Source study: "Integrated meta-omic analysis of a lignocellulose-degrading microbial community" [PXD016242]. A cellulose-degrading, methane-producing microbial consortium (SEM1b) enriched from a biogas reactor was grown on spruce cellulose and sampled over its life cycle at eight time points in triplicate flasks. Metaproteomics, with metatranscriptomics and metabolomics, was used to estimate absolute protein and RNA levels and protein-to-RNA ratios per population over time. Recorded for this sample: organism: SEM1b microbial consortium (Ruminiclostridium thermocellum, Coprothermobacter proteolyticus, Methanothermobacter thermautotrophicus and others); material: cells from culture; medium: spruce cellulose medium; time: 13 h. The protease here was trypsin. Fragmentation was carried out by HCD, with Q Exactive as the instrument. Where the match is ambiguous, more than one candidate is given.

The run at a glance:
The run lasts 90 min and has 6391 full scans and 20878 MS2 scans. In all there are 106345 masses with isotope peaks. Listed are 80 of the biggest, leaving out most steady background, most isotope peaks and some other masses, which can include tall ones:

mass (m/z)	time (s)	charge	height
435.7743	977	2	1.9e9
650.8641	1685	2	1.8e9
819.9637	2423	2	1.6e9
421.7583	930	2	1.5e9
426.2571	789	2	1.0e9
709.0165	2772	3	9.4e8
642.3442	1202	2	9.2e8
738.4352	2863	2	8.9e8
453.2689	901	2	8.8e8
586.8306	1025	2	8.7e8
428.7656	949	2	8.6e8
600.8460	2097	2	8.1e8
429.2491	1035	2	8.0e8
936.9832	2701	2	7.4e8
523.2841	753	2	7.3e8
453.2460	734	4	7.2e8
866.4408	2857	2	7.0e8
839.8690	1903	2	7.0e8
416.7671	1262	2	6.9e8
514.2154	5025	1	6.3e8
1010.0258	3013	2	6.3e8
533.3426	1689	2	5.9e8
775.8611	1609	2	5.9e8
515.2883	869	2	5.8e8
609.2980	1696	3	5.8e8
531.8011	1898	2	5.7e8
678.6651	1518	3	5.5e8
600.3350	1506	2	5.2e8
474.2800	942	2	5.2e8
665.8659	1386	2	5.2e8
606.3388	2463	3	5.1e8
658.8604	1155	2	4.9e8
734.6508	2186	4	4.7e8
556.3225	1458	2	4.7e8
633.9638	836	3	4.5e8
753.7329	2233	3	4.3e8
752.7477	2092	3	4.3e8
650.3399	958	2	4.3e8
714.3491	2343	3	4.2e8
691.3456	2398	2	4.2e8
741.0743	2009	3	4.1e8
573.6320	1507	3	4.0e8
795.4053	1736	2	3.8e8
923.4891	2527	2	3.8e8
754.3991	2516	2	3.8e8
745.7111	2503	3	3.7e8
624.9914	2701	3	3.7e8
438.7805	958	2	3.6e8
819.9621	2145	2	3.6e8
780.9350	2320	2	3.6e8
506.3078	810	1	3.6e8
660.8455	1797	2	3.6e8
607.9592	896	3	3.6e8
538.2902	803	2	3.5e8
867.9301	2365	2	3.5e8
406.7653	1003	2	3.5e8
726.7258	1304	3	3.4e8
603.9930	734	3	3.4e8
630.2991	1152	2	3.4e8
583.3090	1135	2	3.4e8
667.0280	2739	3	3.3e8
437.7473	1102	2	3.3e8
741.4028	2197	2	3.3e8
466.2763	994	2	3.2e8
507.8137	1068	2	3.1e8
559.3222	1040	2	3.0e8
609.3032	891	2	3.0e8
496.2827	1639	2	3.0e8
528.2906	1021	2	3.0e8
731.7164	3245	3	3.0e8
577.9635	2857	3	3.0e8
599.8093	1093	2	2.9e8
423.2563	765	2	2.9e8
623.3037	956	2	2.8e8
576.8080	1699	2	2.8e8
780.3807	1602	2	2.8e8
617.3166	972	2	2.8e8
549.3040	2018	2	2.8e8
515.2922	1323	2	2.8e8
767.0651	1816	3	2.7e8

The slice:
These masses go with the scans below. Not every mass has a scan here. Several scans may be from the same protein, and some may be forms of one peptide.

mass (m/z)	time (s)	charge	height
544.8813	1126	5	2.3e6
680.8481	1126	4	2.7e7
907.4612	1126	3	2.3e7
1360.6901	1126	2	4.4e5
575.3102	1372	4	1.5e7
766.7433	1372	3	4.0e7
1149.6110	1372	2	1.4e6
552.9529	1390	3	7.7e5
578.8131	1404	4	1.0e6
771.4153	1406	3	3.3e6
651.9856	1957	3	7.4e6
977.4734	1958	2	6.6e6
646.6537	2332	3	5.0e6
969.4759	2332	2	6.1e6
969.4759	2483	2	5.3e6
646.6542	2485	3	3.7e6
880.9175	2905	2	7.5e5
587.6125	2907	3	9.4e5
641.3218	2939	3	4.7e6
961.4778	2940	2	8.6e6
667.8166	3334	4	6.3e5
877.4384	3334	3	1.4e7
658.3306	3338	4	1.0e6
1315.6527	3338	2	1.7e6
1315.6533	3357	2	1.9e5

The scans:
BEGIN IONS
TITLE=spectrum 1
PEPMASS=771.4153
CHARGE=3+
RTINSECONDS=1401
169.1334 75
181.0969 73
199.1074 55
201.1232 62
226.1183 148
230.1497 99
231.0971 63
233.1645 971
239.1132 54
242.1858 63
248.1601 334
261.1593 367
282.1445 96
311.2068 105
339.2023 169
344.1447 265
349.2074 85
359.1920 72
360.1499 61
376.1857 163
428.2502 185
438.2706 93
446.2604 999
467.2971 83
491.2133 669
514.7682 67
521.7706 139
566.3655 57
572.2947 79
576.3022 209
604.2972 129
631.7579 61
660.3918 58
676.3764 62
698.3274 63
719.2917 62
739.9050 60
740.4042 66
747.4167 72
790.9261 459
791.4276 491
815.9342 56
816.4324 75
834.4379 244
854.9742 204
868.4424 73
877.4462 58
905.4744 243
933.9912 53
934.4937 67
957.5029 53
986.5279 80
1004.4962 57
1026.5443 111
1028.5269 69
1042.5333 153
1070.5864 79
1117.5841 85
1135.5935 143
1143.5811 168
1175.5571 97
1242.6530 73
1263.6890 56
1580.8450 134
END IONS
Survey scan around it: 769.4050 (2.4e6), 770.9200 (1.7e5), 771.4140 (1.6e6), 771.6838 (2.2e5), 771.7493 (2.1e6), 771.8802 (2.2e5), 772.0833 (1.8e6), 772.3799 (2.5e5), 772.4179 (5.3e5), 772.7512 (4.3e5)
Interpreted peaks:
248.1601,y(2) +TK
349.2074,y(3) +T
446.2604,y(4) +P
660.3918,y(6) +TI
834.4379,y(7) +C(pam)
905.4744,y(8) +A
1042.5333,y(9) +H
521.7706,y(9)²⁺
1143.5811,y(10) +T
572.2947,y(10)²⁺
1242.6530,y(11) +V
1580.8450,y(15)
790.9261,y(15)²⁺
854.9742,y(16)²⁺ +K
1026.5443,y(19)²⁺ +DDI
261.1593,b(2) +FI
376.1857,b(3) +D
491.2133,b(4) +D
604.2972,b(5) +I
957.5029,b(9)
1070.5864,b(10) +I
739.9050,b(14)²⁺
877.4462,b(16)²⁺ +C(pam)T
933.9912,b(17)²⁺ +I
230.1497,y(2)-H2O
428.2502,y(4)-H2O
816.4324,y(7)-H2O
233.1645,a(2)
576.3022,a(5)
181.0969,internal PT-H2O
199.1074,internal PT
201.1232,internal VT
226.1183,internal PGA
239.1132,internal TH
242.1858,internal IK
339.2023,internal PGAI
344.1447,internal IDD
438.2706,internal PGAIV
740.4042,b(14)²⁺ iso1
791.4276,y(15)²⁺ iso1
934.4937,b(17)²⁺ iso1
Ranking: {"FIDDIKPGAIVTHAC(pam)TIPTTK": "90%"}
Protein: 5,10-methenyltetrahydromethanopterin hydrogenase (hmd, O27211, Methanothermobacter thermautotrophicus)

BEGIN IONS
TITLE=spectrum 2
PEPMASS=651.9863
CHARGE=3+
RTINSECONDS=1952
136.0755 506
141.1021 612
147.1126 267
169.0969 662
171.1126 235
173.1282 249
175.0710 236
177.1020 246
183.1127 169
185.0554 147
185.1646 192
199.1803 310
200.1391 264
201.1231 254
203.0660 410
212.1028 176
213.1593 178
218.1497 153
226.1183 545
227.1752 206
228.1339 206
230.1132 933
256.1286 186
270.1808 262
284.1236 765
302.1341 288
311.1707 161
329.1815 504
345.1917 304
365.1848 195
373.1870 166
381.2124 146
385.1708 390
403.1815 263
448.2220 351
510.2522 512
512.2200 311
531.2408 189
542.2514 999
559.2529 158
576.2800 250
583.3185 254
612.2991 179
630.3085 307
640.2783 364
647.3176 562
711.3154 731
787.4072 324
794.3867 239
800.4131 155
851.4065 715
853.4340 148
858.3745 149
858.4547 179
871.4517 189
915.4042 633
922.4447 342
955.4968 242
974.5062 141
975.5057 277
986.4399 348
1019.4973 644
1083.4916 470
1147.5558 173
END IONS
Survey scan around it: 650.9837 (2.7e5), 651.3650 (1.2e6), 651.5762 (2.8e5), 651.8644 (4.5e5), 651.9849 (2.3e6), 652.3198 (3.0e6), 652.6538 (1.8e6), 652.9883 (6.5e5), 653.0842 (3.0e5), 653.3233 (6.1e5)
Interpreted peaks:
147.1126,y(1) +K
218.1497,y(2) +A
365.1848,y(3) +M(ox)
512.2200,y(4) +M(ox)
640.2783,y(5) +Q
711.3154,y(6) +A
915.4042,y(8) +GF
986.4399,y(9) +A
1083.4916,y(10) +P
542.2514,y(10)²⁺
203.0660,b(2) +DS
302.1341,b(3) +V
403.1815,b(4) +T
531.2408,b(5) +Q
630.3085,b(6) +V
800.4131,b(8) +LG
871.4517,b(9) +A
200.1391,y(2)-H2O
201.1231,y(2)-NH3
448.2220,y(4)-CH4SO
576.2800,y(5)-CH4SO
647.3176,y(6)-CH4SO
794.3867,y(7)-CH4SO
851.4065,y(8)-CH4SO
922.4447,y(9)-CH4SO
1019.4973,y(10)-CH4SO
510.2522,y(10)-CH4SO²⁺
1147.5558,y(12)-CH4SO
185.0554,b(2)-H2O
284.1236,b(3)-H2O
385.1708,b(4)-H2O
612.2991,b(6)-H2O
853.4340,b(9)-H2O
175.0710,a(2)
141.1021,internal AP-CO
169.0969,internal AP
171.1126,internal LG
185.1646,internal VL-CO
212.1028,internal TQ-H2O
213.1593,internal VL
226.1183,internal GAP
228.1339,internal QV
230.1132,internal TQ
270.1808,internal VLG
311.1707,internal VTQ-H2O
329.1815,internal VTQ
373.1870,internal PAGF
Ranking: {"DSVTQVLGAPAGFAQM(ox)M(ox)AK": "99%"}
Protein: 5,10-methenyltetrahydromethanopterin hydrogenase (hmd, O27211, Methanothermobacter thermautotrophicus)

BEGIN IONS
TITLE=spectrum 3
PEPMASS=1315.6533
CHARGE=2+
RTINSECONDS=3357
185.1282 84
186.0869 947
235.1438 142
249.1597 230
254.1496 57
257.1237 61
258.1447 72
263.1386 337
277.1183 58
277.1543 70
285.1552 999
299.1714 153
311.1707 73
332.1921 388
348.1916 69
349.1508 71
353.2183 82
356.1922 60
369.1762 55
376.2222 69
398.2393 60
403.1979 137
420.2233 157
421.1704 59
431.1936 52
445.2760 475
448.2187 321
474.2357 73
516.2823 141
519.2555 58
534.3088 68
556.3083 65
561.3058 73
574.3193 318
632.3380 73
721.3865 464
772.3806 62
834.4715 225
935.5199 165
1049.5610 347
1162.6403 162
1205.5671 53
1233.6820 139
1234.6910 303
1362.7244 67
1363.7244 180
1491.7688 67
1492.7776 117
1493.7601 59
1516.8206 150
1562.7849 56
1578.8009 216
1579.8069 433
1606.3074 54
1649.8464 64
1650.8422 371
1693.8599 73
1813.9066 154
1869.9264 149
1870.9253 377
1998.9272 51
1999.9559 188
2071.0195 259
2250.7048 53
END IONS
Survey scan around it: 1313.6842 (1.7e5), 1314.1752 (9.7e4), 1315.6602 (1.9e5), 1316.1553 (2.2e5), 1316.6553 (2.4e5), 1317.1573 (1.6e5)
Interpreted peaks:
332.1921,y(3) +GQK
445.2760,y(4) +L
574.3193,y(5) +E
721.3865,y(6) +F
834.4715,y(7) +L
935.5199,y(8) +T
1049.5610,y(9) +N
1162.6403,y(10) +I
1233.6820,y(11) +A
1362.7244,y(12) +E
1491.7688,y(13) +E
1578.8009,y(14) +S
1649.8464,y(15) +A
1869.9264,y(17) +GY
186.0869,b(2) +GQ
285.1552,b(3) +V
448.2187,b(4) +Y
561.3058,b(5) +I
632.3380,b(6) +A
258.1447,y(2)-NH3
556.3083,y(5)-H2O
431.1936,b(4)-NH3
420.2233,a(4)
185.1282,internal IA
235.1438,internal VY-CO
249.1597,internal YI-CO
263.1386,internal VY
277.1183,internal FE
277.1543,internal YI
299.1714,internal AIN
348.1916,internal YIA
376.2222,internal VYI
421.1704,internal AEGY
1492.7776,y(13) iso1
Ranking: {"GQVYIAEGYASEEAINTLFELGQK": "99%"}
Protein: 5,10-methenyltetrahydromethanopterin hydrogenase (hmd, O27211, Methanothermobacter thermautotrophicus)

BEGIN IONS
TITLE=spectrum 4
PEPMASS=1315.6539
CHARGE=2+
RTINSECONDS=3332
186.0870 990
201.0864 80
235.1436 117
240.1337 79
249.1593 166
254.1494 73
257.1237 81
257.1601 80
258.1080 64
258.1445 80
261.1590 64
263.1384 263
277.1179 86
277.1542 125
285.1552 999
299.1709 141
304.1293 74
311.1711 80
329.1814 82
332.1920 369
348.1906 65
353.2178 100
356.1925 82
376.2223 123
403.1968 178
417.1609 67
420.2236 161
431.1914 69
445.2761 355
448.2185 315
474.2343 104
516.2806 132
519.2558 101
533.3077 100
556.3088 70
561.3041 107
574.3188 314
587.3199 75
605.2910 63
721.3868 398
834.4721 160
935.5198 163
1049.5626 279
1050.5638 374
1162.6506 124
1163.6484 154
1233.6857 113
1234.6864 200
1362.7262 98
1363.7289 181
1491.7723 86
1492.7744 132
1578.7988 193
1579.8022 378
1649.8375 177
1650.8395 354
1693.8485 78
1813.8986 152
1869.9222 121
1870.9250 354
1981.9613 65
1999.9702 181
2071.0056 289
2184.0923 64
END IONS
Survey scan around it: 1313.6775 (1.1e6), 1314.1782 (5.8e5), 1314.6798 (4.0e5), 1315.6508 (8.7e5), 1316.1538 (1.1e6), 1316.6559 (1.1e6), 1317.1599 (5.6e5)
The same precursor as scan 3 and at about the same time. Recurring here: that scan's y(9), y(10), y(11), y(12), y(13), y(14), y(15) and y(17).
Interpreted peaks:
332.1920,y(3) +GQK
445.2761,y(4) +L
574.3188,y(5) +E
721.3868,y(6) +F
834.4721,y(7) +L
935.5198,y(8) +T
1049.5626,y(9) +N
1162.6506,y(10) +I
1233.6857,y(11) +A
1362.7262,y(12) +E
1491.7723,y(13) +E
1578.7988,y(14) +S
1649.8375,y(15) +A
1869.9222,y(17) +GY
186.0870,b(2) +GQ
285.1552,b(3) +V
448.2185,b(4) +Y
561.3041,b(5) +I
258.1445,y(2)-NH3
556.3088,y(5)-H2O
431.1914,b(4)-NH3
257.1601,a(3)
420.2236,a(4)
533.3077,a(5)
201.0864,internal AE
235.1436,internal VY-CO
249.1593,internal YI-CO
258.1080,internal AEG
261.1590,internal LF
263.1384,internal VY
277.1179,internal FE
277.1542,internal YI
299.1709,internal AIN
311.1711,internal INT-H2O
329.1814,internal INT
348.1906,internal YIA
376.2223,internal VYI
417.1609,internal ASEE
1163.6484,y(10) iso1
1492.7744,y(13) iso1
Ranking: {"GQVYIAEGYASEEAINTLFELGQK": "99%"}
Protein: 5,10-methenyltetrahydromethanopterin hydrogenase (hmd, O27211, Methanothermobacter thermautotrophicus)

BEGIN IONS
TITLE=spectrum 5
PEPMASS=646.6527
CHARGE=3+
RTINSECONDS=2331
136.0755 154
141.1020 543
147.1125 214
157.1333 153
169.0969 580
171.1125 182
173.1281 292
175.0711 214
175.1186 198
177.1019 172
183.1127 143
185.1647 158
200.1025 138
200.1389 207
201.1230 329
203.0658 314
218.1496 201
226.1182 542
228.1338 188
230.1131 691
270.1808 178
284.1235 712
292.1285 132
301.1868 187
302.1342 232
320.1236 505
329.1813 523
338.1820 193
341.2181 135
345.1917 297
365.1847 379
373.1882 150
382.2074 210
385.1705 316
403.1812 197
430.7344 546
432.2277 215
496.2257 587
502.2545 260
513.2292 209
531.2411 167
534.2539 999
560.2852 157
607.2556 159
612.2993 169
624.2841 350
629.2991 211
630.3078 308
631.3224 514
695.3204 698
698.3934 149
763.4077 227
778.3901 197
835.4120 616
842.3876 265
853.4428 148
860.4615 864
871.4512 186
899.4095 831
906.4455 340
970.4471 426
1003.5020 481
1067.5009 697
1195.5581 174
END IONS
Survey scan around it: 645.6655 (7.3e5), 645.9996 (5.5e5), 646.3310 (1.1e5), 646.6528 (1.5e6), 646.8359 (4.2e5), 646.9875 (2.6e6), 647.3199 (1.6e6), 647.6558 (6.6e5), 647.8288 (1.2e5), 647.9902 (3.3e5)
Compared with scan 2, the neutral mass is about 16.00 Da lighter. The peaks in common include that scan's b(3), b(4), b(5), b(6), b(9), y(1), y(2) and y(3). Moved by the same mass: scan 2's y(4) to 496.2257, y(5) to 624.2841, y(6) to 695.3204, y(8) to 899.4095, y(9) to 970.4471.
Interpreted peaks:
147.1125,y(1) +K
218.1496,y(2) +A
365.1847,y(3) +M(ox)
496.2257,y(4) +M
624.2841,y(5) +Q
695.3204,y(6) +A
842.3876,y(7) +F
899.4095,y(8) +G
970.4471,y(9) +A
1067.5009,y(10) +P
534.2539,y(10)²⁺
1195.5581,y(12) +GA
203.0658,b(2) +DS
302.1342,b(3) +V
403.1812,b(4) +T
531.2411,b(5) +Q
630.3078,b(6) +V
871.4512,b(9) +LGA
200.1389,y(2)-H2O
201.1230,y(2)-NH3
301.1868,y(3)-CH4SO
432.2277,y(4)-CH4SO
560.2852,y(5)-CH4SO
607.2556,y(5)-NH3
631.3224,y(6)-CH4SO
778.3901,y(7)-CH4SO
835.4120,y(8)-CH4SO
906.4455,y(9)-CH4SO
1003.5020,y(10)-CH4SO
502.2545,y(10)-CH4SO²⁺
284.1235,b(3)-H2O
385.1705,b(4)-H2O
513.2292,b(5)-H2O
612.2993,b(6)-H2O
853.4428,b(9)-H2O
175.0711,a(2)
141.1020,internal AP-CO
169.0969,internal AP
171.1125,internal LG
200.1025,internal AQ
226.1182,internal GAP
228.1338,internal QV
230.1131,internal TQ
270.1808,internal VLG
329.1813,internal VTQ
341.2181,internal QVL
373.1882,internal PAGF
Ranking: {"DSVTQVLGAPAGFAQMM(ox)AK": "95%"}
Protein: 5,10-methenyltetrahydromethanopterin hydrogenase (hmd, O27211, Methanothermobacter thermautotrophicus)

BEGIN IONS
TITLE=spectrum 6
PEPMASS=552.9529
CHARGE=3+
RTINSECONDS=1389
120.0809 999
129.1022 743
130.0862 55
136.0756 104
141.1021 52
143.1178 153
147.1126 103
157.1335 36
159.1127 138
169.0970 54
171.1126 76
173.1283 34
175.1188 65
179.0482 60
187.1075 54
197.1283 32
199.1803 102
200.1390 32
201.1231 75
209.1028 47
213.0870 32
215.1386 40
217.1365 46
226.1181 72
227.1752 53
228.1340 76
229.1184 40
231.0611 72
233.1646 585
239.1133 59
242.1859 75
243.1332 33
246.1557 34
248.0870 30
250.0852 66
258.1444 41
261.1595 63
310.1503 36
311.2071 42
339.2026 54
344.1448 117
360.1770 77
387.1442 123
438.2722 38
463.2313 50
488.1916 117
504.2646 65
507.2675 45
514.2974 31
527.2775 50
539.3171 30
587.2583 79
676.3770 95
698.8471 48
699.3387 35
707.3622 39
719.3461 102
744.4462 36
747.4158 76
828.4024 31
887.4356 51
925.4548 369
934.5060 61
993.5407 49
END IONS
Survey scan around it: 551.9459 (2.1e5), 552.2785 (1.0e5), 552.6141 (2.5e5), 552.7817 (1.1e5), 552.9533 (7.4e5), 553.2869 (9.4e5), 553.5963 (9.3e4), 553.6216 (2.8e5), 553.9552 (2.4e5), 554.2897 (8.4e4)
Relative to scan 1, this peptide measures about 655.39 Da lighter. Shared peaks include scan 1's b(2). Shifted by that mass: scan 1's y(7) to 179.0482 (y(1) here), y(8) to 250.0852 (y(2) here), y(9) to 387.1442 (y(3) here), y(10) to 488.1916 (y(4) here), y(11) to 587.2583 (y(5) here).
Interpreted peaks:
179.0482,y(1) +C(cam)
250.0852,y(2) +A
387.1442,y(3) +H
488.1916,y(4) +T
587.2583,y(5) +V
828.4024,y(8) +GAI
925.4548,y(9) +P
463.2313,y(9)²⁺
527.2775,y(10)²⁺ +K
698.8471,y(13)²⁺ +DDI
261.1595,b(2) +FI
233.1646,a(2)
173.1283,internal VT-CO
201.1231,internal VT
209.1028,internal HA
226.1181,internal PGA
229.1184,internal ID
231.0611,internal DD
239.1133,internal TH
242.1859,internal IK
310.1503,internal THA
339.2026,internal PGAI
344.1448,internal IDD
438.2722,internal PGAIV
539.3171,internal PGAIVT
120.0809,imm. F
Ranking: {"FIDDIKPGAIVTHAC(cam)": "99%"}
Protein: 5,10-methenyltetrahydromethanopterin hydrogenase (hmd, O27211, Methanothermobacter thermautotrophicus)

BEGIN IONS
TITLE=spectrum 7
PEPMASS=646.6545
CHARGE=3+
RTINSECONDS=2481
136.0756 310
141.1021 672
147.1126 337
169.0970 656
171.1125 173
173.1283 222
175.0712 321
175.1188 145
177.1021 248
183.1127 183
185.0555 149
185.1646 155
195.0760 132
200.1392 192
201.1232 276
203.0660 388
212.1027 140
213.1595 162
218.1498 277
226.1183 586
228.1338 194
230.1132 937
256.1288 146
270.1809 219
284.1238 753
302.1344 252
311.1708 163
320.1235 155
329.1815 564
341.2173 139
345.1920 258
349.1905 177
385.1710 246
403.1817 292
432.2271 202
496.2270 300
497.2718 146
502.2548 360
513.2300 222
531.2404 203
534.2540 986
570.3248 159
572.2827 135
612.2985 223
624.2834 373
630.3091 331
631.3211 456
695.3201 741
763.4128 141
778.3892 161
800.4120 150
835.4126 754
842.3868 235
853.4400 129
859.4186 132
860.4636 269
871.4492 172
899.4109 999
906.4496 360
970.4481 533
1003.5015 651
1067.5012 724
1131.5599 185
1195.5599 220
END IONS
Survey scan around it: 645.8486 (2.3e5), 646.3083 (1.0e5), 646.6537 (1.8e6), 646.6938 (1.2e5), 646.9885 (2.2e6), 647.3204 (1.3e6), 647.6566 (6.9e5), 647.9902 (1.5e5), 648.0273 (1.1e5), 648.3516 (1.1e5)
The same precursor as scan 5, but 3 min later. A modification may sit on another residue here, which would move the fragments between the two sites. The peaks in common include scan 5's y(5), y(6), y(7), y(8), y(9), y(10), y(10)²⁺ and y(12).
Interpreted peaks:
147.1126,y(1) +K
218.1498,y(2) +A
349.1905,y(3) +M
496.2270,y(4) +M(ox)
624.2834,y(5) +Q
695.3201,y(6) +A
842.3868,y(7) +F
899.4109,y(8) +G
970.4481,y(9) +A
1067.5012,y(10) +P
534.2540,y(10)²⁺
1195.5599,y(12) +GA
203.0660,b(2) +DS
302.1344,b(3) +V
403.1817,b(4) +T
531.2404,b(5) +Q
630.3091,b(6) +V
800.4120,b(8) +LG
871.4492,b(9) +A
200.1392,y(2)-H2O
201.1232,y(2)-NH3
432.2271,y(4)-CH4SO
631.3211,y(6)-CH4SO
778.3892,y(7)-CH4SO
835.4126,y(8)-CH4SO
906.4496,y(9)-CH4SO
1003.5015,y(10)-CH4SO
502.2548,y(10)-CH4SO²⁺
1131.5599,y(12)-CH4SO
185.0555,b(2)-H2O
284.1238,b(3)-H2O
385.1710,b(4)-H2O
513.2300,b(5)-H2O
612.2985,b(6)-H2O
853.4400,b(9)-H2O
175.0712,a(2)
141.1021,internal AP-CO
169.0970,internal AP
171.1125,internal LG
185.1646,internal VL-CO
212.1027,internal TQ-H2O
213.1595,internal VL
226.1183,internal GAP
228.1338,internal QV
230.1132,internal TQ
270.1809,internal VLG
311.1708,internal VTQ-H2O
329.1815,internal VTQ
341.2173,internal QVL
572.2827,internal PAGFAQ
Ranking: {"DSVTQVLGAPAGFAQM(ox)MAK": "90%", "DSVTQVLGAPAGFAQMM(ox)AK": "10%"}
Protein: 5,10-methenyltetrahydromethanopterin hydrogenase (hmd, O27211, Methanothermobacter thermautotrophicus)

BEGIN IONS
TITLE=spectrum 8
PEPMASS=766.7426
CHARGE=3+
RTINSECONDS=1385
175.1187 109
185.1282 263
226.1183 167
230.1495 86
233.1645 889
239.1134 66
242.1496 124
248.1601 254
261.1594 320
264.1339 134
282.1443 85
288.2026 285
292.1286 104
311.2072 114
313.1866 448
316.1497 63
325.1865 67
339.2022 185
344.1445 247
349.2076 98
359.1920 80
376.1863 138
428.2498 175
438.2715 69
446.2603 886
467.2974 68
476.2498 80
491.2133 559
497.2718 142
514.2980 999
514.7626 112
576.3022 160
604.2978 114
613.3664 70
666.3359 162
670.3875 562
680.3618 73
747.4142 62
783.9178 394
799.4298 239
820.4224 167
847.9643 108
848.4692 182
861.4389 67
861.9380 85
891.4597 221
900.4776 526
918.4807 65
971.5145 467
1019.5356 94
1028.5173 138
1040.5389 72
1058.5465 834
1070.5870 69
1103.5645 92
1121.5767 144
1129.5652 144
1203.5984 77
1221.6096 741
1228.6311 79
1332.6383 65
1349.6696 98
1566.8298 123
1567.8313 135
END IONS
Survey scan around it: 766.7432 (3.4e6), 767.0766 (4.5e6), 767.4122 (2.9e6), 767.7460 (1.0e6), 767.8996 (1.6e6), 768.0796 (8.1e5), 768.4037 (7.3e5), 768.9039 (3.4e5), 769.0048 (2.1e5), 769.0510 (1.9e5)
Compared with scan 1, this peptide measures about 14.02 Da lighter. The peaks in common include scan 1's b(2), b(3), b(4), b(5), b(10), y(2), y(3) and y(4). Moved by the same mass, divided by the ion's charge: scan 1's y(7) to 820.4224, y(8) to 891.4597, y(9) to 1028.5173, y(9)²⁺ to 514.7626, y(10) to 1129.5652.
Interpreted peaks:
248.1601,y(2) +TK
349.2076,y(3) +T
446.2603,y(4) +P
820.4224,y(7) +C(cam)TI
891.4597,y(8) +A
1028.5173,y(9) +H
514.7626,y(9)²⁺
1129.5652,y(10) +T
1228.6311,y(11) +V
1566.8298,y(15)
783.9178,y(15)²⁺
847.9643,y(16)²⁺ +K
1019.5356,y(19)²⁺ +DDI
261.1594,b(2) +FI
376.1863,b(3) +D
491.2133,b(4) +D
604.2978,b(5) +I
1070.5870,b(10)
230.1495,y(2)-H2O
428.2498,y(4)-H2O
861.4389,b(16)-H2O²⁺
233.1645,a(2)
576.3022,a(5)
226.1183,internal PGA
242.1496,internal GAI
339.2022,internal PGAI
344.1445,internal IDD
438.2715,internal PGAIV
848.4692,y(16)²⁺ iso1
861.9380,b(16)-H2O²⁺ iso1
1567.8313,y(15) iso1
Ranking: {"FIDDIKPGAIVTHAC(cam)TIPTTK": "99%"}
Protein: 5,10-methenyltetrahydromethanopterin hydrogenase (hmd, O27211, Methanothermobacter thermautotrophicus)
Likely interfering peptide: ALQYSATEGVPELR [z=2] - y(1) 175.1187, b(2) 185.1282, y(2) 288.2026, b(3) 313.1866, b(4) 476.2498, y(4) 514.2980, y(5) 613.3664, y(6) 670.3875, y(7) 799.4298, y(8) 900.4776, y(9) 971.5145, y(10) 1058.5465, y(11) 1221.6096, y(12) 1349.6696

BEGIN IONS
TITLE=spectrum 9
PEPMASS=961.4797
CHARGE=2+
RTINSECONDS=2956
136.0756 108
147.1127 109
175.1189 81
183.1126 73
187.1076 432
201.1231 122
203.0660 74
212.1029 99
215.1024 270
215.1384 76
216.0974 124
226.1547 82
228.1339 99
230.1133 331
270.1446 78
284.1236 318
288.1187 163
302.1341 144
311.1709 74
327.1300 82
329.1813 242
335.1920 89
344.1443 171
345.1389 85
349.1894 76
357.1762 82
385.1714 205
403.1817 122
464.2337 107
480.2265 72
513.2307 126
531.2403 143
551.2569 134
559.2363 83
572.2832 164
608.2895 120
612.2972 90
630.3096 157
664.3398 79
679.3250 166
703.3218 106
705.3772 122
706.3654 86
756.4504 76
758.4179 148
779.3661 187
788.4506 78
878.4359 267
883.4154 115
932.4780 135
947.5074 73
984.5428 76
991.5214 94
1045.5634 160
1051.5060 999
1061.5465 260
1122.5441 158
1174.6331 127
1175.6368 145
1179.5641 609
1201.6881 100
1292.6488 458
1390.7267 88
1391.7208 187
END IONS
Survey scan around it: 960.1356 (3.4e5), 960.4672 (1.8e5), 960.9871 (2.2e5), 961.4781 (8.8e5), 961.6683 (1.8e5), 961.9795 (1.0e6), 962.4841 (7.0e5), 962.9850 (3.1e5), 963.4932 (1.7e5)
Relative to scan 5, the neutral mass is about 15.99 Da lighter. The peaks in common include scan 5's b(2), b(3), b(4), b(5), b(6) and y(1). Shifted by that mass: scan 5's y(3) to 349.1894, y(4) to 480.2265, y(5) to 608.2895, y(6) to 679.3250, y(8) to 883.4154.
Interpreted peaks:
147.1127,y(1) +K
349.1894,y(3) +MA
480.2265,y(4) +M
608.2895,y(5) +Q
679.3250,y(6) +A
883.4154,y(8) +GF
1051.5060,y(10) +PA
1122.5441,y(11) +A
1179.5641,y(12) +G
1292.6488,y(13) +L
1391.7208,y(14) +V
203.0660,b(2) +DS
302.1341,b(3) +V
403.1817,b(4) +T
531.2403,b(5) +Q
630.3096,b(6) +V
201.1231,y(2)-NH3
284.1236,b(3)-H2O
385.1714,b(4)-H2O
513.2307,b(5)-H2O
612.2972,b(6)-H2O
187.1076,internal SV
212.1029,internal TQ-H2O
228.1339,internal QV
230.1133,internal TQ
311.1709,internal VTQ-H2O
329.1813,internal VTQ
572.2832,internal PAGFAQ
Ranking: {"DSVTQVLGAPAGFAQMMAK": "99%"}
Protein: 5,10-methenyltetrahydromethanopterin hydrogenase (hmd, O27211, Methanothermobacter thermautotrophicus)

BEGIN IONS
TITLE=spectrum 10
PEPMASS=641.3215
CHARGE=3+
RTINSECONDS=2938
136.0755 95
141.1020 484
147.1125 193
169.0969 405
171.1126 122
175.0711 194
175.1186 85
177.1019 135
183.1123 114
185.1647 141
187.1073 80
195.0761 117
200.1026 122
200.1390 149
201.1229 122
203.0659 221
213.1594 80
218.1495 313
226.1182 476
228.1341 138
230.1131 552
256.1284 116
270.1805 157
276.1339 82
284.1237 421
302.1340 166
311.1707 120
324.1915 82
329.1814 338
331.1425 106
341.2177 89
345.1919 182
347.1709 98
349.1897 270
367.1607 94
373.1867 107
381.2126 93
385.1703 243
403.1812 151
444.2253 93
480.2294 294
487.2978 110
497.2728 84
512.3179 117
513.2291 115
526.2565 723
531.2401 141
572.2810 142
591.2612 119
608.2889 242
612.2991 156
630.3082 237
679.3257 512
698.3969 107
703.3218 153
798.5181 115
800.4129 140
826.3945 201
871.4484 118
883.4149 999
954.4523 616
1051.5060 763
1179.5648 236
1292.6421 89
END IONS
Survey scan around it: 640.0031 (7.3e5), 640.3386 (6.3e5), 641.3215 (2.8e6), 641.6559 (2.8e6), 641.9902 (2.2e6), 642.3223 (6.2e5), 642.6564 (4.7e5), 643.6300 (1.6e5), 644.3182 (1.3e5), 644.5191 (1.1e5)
The same neutral mass as scan 9, at another charge and at about the same time. The peaks in common include that scan's y(3), y(4), y(5), y(6), y(8), y(10), y(12) and y(13).
Interpreted peaks:
147.1125,y(1) +K
218.1495,y(2) +A
349.1897,y(3) +M
480.2294,y(4) +M
608.2889,y(5) +Q
679.3257,y(6) +A
826.3945,y(7) +F
883.4149,y(8) +G
954.4523,y(9) +A
1051.5060,y(10) +P
526.2565,y(10)²⁺
1179.5648,y(12) +GA
1292.6421,y(13) +L
203.0659,b(2) +DS
302.1340,b(3) +V
403.1812,b(4) +T
531.2401,b(5) +Q
630.3082,b(6) +V
800.4129,b(8) +LG
871.4484,b(9) +A
200.1390,y(2)-H2O
201.1229,y(2)-NH3
591.2612,y(5)-NH3
284.1237,b(3)-H2O
385.1703,b(4)-H2O
513.2291,b(5)-H2O
612.2991,b(6)-H2O
175.0711,a(2)
141.1020,internal AP-CO
169.0969,internal AP
171.1126,internal LG
185.1647,internal VL-CO
187.1073,internal SV
200.1026,internal AQ
213.1594,internal VL
226.1182,internal GAP
228.1341,internal QV
230.1131,internal TQ
270.1805,internal VLG
276.1339,internal AGF
311.1707,internal VTQ-H2O
329.1814,internal VTQ
331.1425,internal AQM
341.2177,internal QVL
347.1709,internal FAQ
373.1867,internal PAGF
444.2253,internal PAGFA
572.2810,internal PAGFAQ
Ranking: {"DSVTQVLGAPAGFAQMMAK": "99%"}
Protein: 5,10-methenyltetrahydromethanopterin hydrogenase (hmd, O27211, Methanothermobacter thermautotrophicus)

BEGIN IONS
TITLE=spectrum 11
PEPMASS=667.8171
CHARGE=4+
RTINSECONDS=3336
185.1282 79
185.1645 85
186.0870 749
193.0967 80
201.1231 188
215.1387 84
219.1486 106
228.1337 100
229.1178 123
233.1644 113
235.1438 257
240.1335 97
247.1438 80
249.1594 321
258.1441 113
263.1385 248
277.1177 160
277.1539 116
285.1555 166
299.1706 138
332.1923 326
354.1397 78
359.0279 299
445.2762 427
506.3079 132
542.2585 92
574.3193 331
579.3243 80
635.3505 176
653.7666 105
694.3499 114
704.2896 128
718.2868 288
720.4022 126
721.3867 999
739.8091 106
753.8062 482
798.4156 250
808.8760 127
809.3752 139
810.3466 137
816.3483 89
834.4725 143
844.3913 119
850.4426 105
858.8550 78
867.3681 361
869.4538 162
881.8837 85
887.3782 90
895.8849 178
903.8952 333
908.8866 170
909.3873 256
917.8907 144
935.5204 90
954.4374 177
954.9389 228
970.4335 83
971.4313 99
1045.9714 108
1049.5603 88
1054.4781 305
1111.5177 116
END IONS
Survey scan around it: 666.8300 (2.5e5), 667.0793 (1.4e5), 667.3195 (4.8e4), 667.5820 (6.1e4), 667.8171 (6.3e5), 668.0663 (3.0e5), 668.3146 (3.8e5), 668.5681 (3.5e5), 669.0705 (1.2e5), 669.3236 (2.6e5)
Compared with scan 4, the neutral mass is about 37.95 Da heavier. The peaks in common include that scan's b(3), y(3), y(4), y(5), y(6), y(7), y(8) and y(9).
Interpreted peaks:
332.1923,y(3) +GQK
445.2762,y(4) +L
574.3193,y(5) +E
721.3867,y(6) +F
834.4725,y(7) +L
935.5204,y(8) +T
1049.5603,y(9) +N
808.8760,y(14)²⁺
844.3913,y(15)²⁺ +A
954.4374,y(17)²⁺ +GY
1054.4781,y(19)²⁺ +AE
186.0870,b(2) +GQ
285.1555,b(3) +V
258.1441,y(2)-NH3
1045.9714,y(19)-NH3²⁺
299.1706,internal AIN
809.3752,y(14)²⁺ iso1
954.9389,y(17)²⁺ iso1
Ranking: {"GQVYIAEGYASEEAINTLFELGQK with a calcium ion in place of two protons (+37.947 Da); the site is not settled": "90%"}
Protein: 5,10-methenyltetrahydromethanopterin hydrogenase (hmd, O27211, Methanothermobacter thermautotrophicus)

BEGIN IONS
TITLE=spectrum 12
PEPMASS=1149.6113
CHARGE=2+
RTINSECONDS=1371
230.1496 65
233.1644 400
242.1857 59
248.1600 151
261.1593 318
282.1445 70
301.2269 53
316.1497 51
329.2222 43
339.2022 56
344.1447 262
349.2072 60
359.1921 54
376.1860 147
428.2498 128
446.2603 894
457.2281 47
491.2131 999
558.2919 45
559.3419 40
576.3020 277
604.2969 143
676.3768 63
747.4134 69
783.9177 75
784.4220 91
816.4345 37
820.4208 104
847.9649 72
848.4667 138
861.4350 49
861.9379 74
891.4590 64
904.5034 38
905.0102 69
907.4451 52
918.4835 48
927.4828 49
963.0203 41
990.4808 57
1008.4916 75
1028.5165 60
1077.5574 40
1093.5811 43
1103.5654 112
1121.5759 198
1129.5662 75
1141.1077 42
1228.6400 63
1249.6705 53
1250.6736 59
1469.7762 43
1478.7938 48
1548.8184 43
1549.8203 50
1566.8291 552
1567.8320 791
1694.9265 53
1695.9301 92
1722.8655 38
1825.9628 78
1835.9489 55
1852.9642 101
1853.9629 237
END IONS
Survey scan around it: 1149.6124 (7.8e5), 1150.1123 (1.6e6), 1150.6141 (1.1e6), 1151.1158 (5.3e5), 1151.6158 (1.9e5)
Same neutral mass as scan 8, in a different charge state and at about the same time. Shared peaks include scan 8's y(7), y(8), y(9), y(10), y(11), y(15), y(15)²⁺ and y(16)²⁺.
Interpreted peaks:
248.1600,y(2) +TK
349.2072,y(3) +T
446.2603,y(4) +P
559.3419,y(5) +I
820.4208,y(7) +C(cam)T
891.4590,y(8) +A
1028.5165,y(9) +H
1129.5662,y(10) +T
1228.6400,y(11) +V
1469.7762,y(14) +GAI
1566.8291,y(15) +P
783.9177,y(15)²⁺
1694.9265,y(16) +K
847.9649,y(16)²⁺
904.5034,y(17)²⁺ +I
261.1593,b(2) +FI
376.1860,b(3) +D
491.2131,b(4) +D
604.2969,b(5) +I
1478.7938,b(14)
1852.9642,b(17) +C(cam)TI
230.1496,y(2)-H2O
428.2498,y(4)-H2O
1548.8184,y(15)-H2O
861.4350,b(16)-H2O²⁺
1835.9489,b(17)-NH3
233.1644,a(2)
576.3020,a(5)
242.1857,internal IK
339.2022,internal PGAI
344.1447,internal IDD
457.2281,internal IDDI
784.4220,y(15)²⁺ iso1
848.4667,y(16)²⁺ iso1
861.9379,b(16)-H2O²⁺ iso1
905.0102,y(17)²⁺ iso1
1549.8203,y(15)-H2O iso1
1567.8320,y(15) iso1
1695.9301,y(16) iso1
Ranking: {"FIDDIKPGAIVTHAC(cam)TIPTTK": "99%"}
Protein: 5,10-methenyltetrahydromethanopterin hydrogenase (hmd, O27211, Methanothermobacter thermautotrophicus)

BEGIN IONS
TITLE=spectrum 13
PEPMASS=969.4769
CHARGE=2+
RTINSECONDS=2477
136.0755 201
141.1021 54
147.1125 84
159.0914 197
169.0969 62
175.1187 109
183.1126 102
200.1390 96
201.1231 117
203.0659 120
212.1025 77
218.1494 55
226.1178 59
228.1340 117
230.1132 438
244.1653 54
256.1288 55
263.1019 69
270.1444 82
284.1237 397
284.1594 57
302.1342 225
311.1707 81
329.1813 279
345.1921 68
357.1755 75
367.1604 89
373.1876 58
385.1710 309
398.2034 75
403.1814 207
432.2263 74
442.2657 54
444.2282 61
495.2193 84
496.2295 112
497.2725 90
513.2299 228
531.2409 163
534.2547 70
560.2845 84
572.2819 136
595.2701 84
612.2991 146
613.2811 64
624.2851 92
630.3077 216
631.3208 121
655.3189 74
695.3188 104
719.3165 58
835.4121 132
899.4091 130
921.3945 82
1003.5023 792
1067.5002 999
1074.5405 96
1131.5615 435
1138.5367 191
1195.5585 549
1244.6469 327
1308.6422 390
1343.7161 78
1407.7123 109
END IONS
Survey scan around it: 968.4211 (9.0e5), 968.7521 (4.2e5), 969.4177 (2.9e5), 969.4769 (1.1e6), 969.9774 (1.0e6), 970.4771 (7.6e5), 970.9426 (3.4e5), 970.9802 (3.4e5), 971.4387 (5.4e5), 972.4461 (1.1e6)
The same neutral mass as scan 7, at another charge and at about the same time. A modification may sit on another residue here, which would move the fragments between the two sites. Recurring here: that scan's y(2), y(4), y(5), y(6), y(8), y(10), y(10)²⁺ and y(12).
Interpreted peaks:
147.1125,y(1) +K
218.1494,y(2) +A
496.2295,y(4) +MM(ox)
624.2851,y(5) +Q
695.3188,y(6) +A
899.4091,y(8) +GF
1067.5002,y(10) +PA
534.2547,y(10)²⁺
1138.5367,y(11) +A
1195.5585,y(12) +G
1308.6422,y(13) +L
1407.7123,y(14) +V
203.0659,b(2) +DS
302.1342,b(3) +V
403.1814,b(4) +T
531.2409,b(5) +Q
630.3077,b(6) +V
200.1390,y(2)-H2O
201.1231,y(2)-NH3
432.2263,y(4)-CH4SO
560.2845,y(5)-CH4SO
631.3208,y(6)-CH4SO
835.4121,y(8)-CH4SO
1003.5023,y(10)-CH4SO
1074.5405,y(11)-CH4SO
1131.5615,y(12)-CH4SO
1244.6469,y(13)-CH4SO
1343.7161,y(14)-CH4SO
284.1237,b(3)-H2O
385.1710,b(4)-H2O
513.2299,b(5)-H2O
612.2991,b(6)-H2O
613.2811,b(6)-NH3
141.1021,internal AP-CO
169.0969,internal AP
212.1025,internal TQ-H2O
226.1178,internal GAP
228.1340,internal QV
230.1132,internal TQ
311.1707,internal VTQ-H2O
329.1813,internal VTQ
373.1876,internal PAGF
442.2657,internal TQVL
572.2819,internal PAGFAQ
Ranking: {"DSVTQVLGAPAGFAQMM(ox)AK": "55%", "DSVTQVLGAPAGFAQM(ox)MAK": "45%"}
Protein: 5,10-methenyltetrahydromethanopterin hydrogenase (hmd, O27211, Methanothermobacter thermautotrophicus)

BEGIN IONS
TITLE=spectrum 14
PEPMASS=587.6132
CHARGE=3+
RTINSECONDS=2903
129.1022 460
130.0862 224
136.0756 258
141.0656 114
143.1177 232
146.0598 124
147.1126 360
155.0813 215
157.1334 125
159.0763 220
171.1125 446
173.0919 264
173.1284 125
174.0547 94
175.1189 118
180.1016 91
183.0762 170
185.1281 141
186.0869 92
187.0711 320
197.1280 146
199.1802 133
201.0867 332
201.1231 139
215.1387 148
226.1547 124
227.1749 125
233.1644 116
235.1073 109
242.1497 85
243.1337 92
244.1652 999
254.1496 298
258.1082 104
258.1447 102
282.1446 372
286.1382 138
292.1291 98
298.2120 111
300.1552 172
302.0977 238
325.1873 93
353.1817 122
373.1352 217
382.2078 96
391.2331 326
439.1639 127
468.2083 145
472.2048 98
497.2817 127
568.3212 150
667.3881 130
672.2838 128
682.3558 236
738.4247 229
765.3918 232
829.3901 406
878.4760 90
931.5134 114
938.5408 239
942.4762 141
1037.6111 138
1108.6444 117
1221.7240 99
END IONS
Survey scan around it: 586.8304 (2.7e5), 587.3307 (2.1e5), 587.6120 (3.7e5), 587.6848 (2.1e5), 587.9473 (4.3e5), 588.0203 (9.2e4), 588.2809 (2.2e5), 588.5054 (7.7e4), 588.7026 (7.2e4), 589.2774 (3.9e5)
Interpreted peaks:
147.1126,y(1) +K
244.1652,y(2) +P
391.2331,y(3) +F
682.3558,y(5) +TW(kyn)
829.3901,y(6) +M(ox)
942.4762,y(7) +I
201.0867,b(2) +EA
300.1552,b(3) +V
672.2838,b(7)
129.1022,y(1)-H2O
130.0862,y(1)-NH3
226.1547,y(2)-H2O
765.3918,y(6)-CH4SO
878.4760,y(7)-CH4SO
183.0762,b(2)-H2O
282.1446,b(3)-H2O
353.1817,b(4)-H2O
468.2083,b(5)-H2O
173.0919,a(2)
242.1497,internal AVA
258.1082,internal ADA
286.1382,internal VAD
302.0977,internal DAD
373.1352,internal ADAD
439.1639,internal M(ox)TW(kyn)
Ranking: {"EAVADADFIM(ox)TW(kyn)FPK": "90%"}
Protein: 5,10-methenyltetrahydromethanopterin hydrogenase (hmd, O27211, Methanothermobacter thermautotrophicus)

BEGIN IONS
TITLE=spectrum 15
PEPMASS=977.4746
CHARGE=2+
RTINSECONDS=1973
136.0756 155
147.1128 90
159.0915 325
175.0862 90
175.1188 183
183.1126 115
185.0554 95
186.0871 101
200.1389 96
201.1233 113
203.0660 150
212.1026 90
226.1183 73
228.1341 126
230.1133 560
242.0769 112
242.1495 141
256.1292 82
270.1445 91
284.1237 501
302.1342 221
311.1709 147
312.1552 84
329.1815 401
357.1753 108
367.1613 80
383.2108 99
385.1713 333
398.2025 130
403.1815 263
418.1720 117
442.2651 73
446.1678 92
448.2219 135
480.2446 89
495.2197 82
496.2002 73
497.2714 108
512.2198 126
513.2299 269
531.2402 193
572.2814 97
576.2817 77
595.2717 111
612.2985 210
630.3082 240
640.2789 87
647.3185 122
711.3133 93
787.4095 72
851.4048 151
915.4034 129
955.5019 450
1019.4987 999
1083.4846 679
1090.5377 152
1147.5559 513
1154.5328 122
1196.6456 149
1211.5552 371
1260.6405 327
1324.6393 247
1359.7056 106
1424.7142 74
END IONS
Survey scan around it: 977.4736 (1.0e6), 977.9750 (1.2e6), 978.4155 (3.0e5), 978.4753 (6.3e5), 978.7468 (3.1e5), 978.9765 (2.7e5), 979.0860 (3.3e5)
Same neutral mass as scan 2, at another charge and at about the same time. Recurring here: that scan's b(5), b(6), y(1), y(4), y(5), y(6), y(8) and y(10).
Interpreted peaks:
147.1128,y(1) +K
512.2198,y(4) +M(ox)M(ox)A
640.2789,y(5) +Q
711.3133,y(6) +A
915.4034,y(8) +GF
1083.4846,y(10) +PA
1154.5328,y(11) +A
1211.5552,y(12) +G
1324.6393,y(13) +L
203.0660,b(2) +DS
302.1342,b(3) +V
403.1815,b(4) +T
531.2402,b(5) +Q
630.3082,b(6) +V
200.1389,y(2)-H2O
201.1233,y(2)-NH3
448.2219,y(4)-CH4SO
576.2817,y(5)-CH4SO
647.3185,y(6)-CH4SO
851.4048,y(8)-CH4SO
1019.4987,y(10)-CH4SO
1090.5377,y(11)-CH4SO
1147.5559,y(12)-CH4SO
1260.6405,y(13)-CH4SO
1359.7056,y(14)-CH4SO
185.0554,b(2)-H2O
284.1237,b(3)-H2O
385.1713,b(4)-H2O
513.2299,b(5)-H2O
612.2985,b(6)-H2O
1424.7142,b(15)-H2O
226.1183,internal GAP
242.1495,internal LGA
311.1709,internal VTQ-H2O
329.1815,internal VTQ
442.2651,internal TQVL
572.2814,internal PAGFAQ
Ranking: {"DSVTQVLGAPAGFAQM(ox)M(ox)AK": "99%"}
Protein: 5,10-methenyltetrahydromethanopterin hydrogenase (hmd, O27211, Methanothermobacter thermautotrophicus)

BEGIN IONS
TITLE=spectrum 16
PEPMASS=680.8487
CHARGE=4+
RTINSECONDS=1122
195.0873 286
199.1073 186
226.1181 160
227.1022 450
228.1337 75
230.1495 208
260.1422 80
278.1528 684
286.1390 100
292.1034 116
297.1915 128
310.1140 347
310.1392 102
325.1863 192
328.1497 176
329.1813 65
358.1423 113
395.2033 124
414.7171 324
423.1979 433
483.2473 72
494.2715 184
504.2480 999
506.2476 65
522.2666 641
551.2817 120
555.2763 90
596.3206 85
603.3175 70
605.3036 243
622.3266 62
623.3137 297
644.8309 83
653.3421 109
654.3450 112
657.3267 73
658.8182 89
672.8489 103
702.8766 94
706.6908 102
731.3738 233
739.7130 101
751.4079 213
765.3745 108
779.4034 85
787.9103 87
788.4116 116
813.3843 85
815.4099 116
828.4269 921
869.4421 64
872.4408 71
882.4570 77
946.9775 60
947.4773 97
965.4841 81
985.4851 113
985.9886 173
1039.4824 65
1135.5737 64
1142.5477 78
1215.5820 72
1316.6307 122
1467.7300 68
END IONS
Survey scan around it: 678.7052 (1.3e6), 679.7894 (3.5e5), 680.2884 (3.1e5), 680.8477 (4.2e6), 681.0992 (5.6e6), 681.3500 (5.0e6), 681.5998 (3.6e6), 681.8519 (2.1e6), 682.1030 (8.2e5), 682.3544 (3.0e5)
Interpreted peaks:
278.1528,y(2) +MK
504.2480,y(4) +PE
603.3175,y(5) +V
731.3738,y(7) +GA
828.4269,y(8) +P
414.7171,y(8)²⁺
965.4841,y(9) +H
483.2473,y(9)²⁺
1215.5820,y(11) +SY
1316.6307,y(12) +T
658.8182,y(12)²⁺
765.3745,y(14)²⁺ +NV
872.4408,y(16)²⁺ +TL
985.4851,y(18)²⁺ +PE
657.3267,y(18)³⁺
195.0873,b(2) +HG
310.1140,b(3) +D
423.1979,b(4) +L
522.2666,b(5) +V
623.3137,b(6) +T
751.4079,b(7) +K
596.3206,b(11)²⁺
653.3421,b(12)²⁺ +N
702.8766,b(13)²⁺ +V
946.9775,b(17)²⁺
706.6908,b(20)³⁺ +PGA
739.7130,b(21)³⁺ +V
260.1422,y(2)-H2O
947.4773,y(9)-H2O
292.1034,b(3)-H2O
605.3036,b(6)-H2O
644.8309,b(12)-NH3²⁺
787.9103,b(15)-H2O²⁺
869.4421,b(16)-H2O²⁺
395.2033,a(4)
494.2715,a(5)
199.1073,internal PE-CO
226.1181,internal PGA
227.1022,internal PE
228.1337,internal LN
230.1495,internal TK
286.1390,internal GDL
310.1392,internal PET-H2O
325.1863,internal PGAV
328.1497,internal PET
329.1813,internal TLN
358.1423,internal PEM
551.2817,internal PGAVPE
555.2763,internal PETLN
654.3450,internal PETLNV
788.4116,b(15)-H2O²⁺ iso1
985.9886,y(18)²⁺ iso1
Ranking: {"HGDLVTKPETLNVTSYHPGAVPEMK": "99%"}
Protein: 5,10-methenyltetrahydromethanopterin hydrogenase (hmd, O27211, Methanothermobacter thermautotrophicus)

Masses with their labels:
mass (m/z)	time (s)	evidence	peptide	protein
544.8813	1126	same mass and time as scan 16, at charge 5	HGDLVTKPETLNVTSYHPGAVPEMK	hmd
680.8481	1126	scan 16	HGDLVTKPETLNVTSYHPGAVPEMK	hmd
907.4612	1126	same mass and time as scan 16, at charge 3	HGDLVTKPETLNVTSYHPGAVPEMK	hmd
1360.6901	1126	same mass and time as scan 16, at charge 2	HGDLVTKPETLNVTSYHPGAVPEMK	hmd
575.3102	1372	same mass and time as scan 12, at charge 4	FIDDIKPGAIVTHAC(cam)TIPTTK	hmd
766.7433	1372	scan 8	FIDDIKPGAIVTHAC(cam)TIPTTK	hmd
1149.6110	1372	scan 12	FIDDIKPGAIVTHAC(cam)TIPTTK	hmd
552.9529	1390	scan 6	FIDDIKPGAIVTHAC(cam)	hmd
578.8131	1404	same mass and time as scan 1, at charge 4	FIDDIKPGAIVTHAC(pam)TIPTTK	hmd
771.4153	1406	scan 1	FIDDIKPGAIVTHAC(pam)TIPTTK	hmd
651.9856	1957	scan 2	DSVTQVLGAPAGFAQM(ox)M(ox)AK	hmd
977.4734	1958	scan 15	DSVTQVLGAPAGFAQM(ox)M(ox)AK	hmd
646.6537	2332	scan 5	DSVTQVLGAPAGFAQMM(ox)AK	hmd
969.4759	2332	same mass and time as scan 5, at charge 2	DSVTQVLGAPAGFAQMM(ox)AK	hmd
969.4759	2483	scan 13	DSVTQVLGAPAGFAQMM(ox)AK (site uncertain)	hmd
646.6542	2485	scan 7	DSVTQVLGAPAGFAQM(ox)MAK (site uncertain)	hmd
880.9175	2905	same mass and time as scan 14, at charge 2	EAVADADFIM(ox)TW(kyn)FPK	hmd
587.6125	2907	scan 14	EAVADADFIM(ox)TW(kyn)FPK	hmd
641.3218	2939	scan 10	DSVTQVLGAPAGFAQMMAK	hmd
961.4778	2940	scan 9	DSVTQVLGAPAGFAQMMAK	hmd
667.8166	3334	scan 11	GQVYIAEGYASEEAINTLFELGQK with a calcium ion in place of two protons (+37.947 Da) (unlocalised)	hmd
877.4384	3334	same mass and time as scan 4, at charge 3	GQVYIAEGYASEEAINTLFELGQK	hmd
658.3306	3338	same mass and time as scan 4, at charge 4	GQVYIAEGYASEEAINTLFELGQK	hmd
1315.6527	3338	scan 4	GQVYIAEGYASEEAINTLFELGQK	hmd
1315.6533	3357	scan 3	GQVYIAEGYASEEAINTLFELGQK	hmd

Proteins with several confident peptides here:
- Scans 1, 2, 3, 4, 5, 6, 7, 8, 9, 10, 11, 12, 13, 14, 15 and 16: 6 peptides of 5,10-methenyltetrahydromethanopterin hydrogenase (hmd, O27211, Methanothermobacter thermautotrophicus). These scans cover residues 133-147, 158-178, 187-235 and 271-289 of its 344 residues.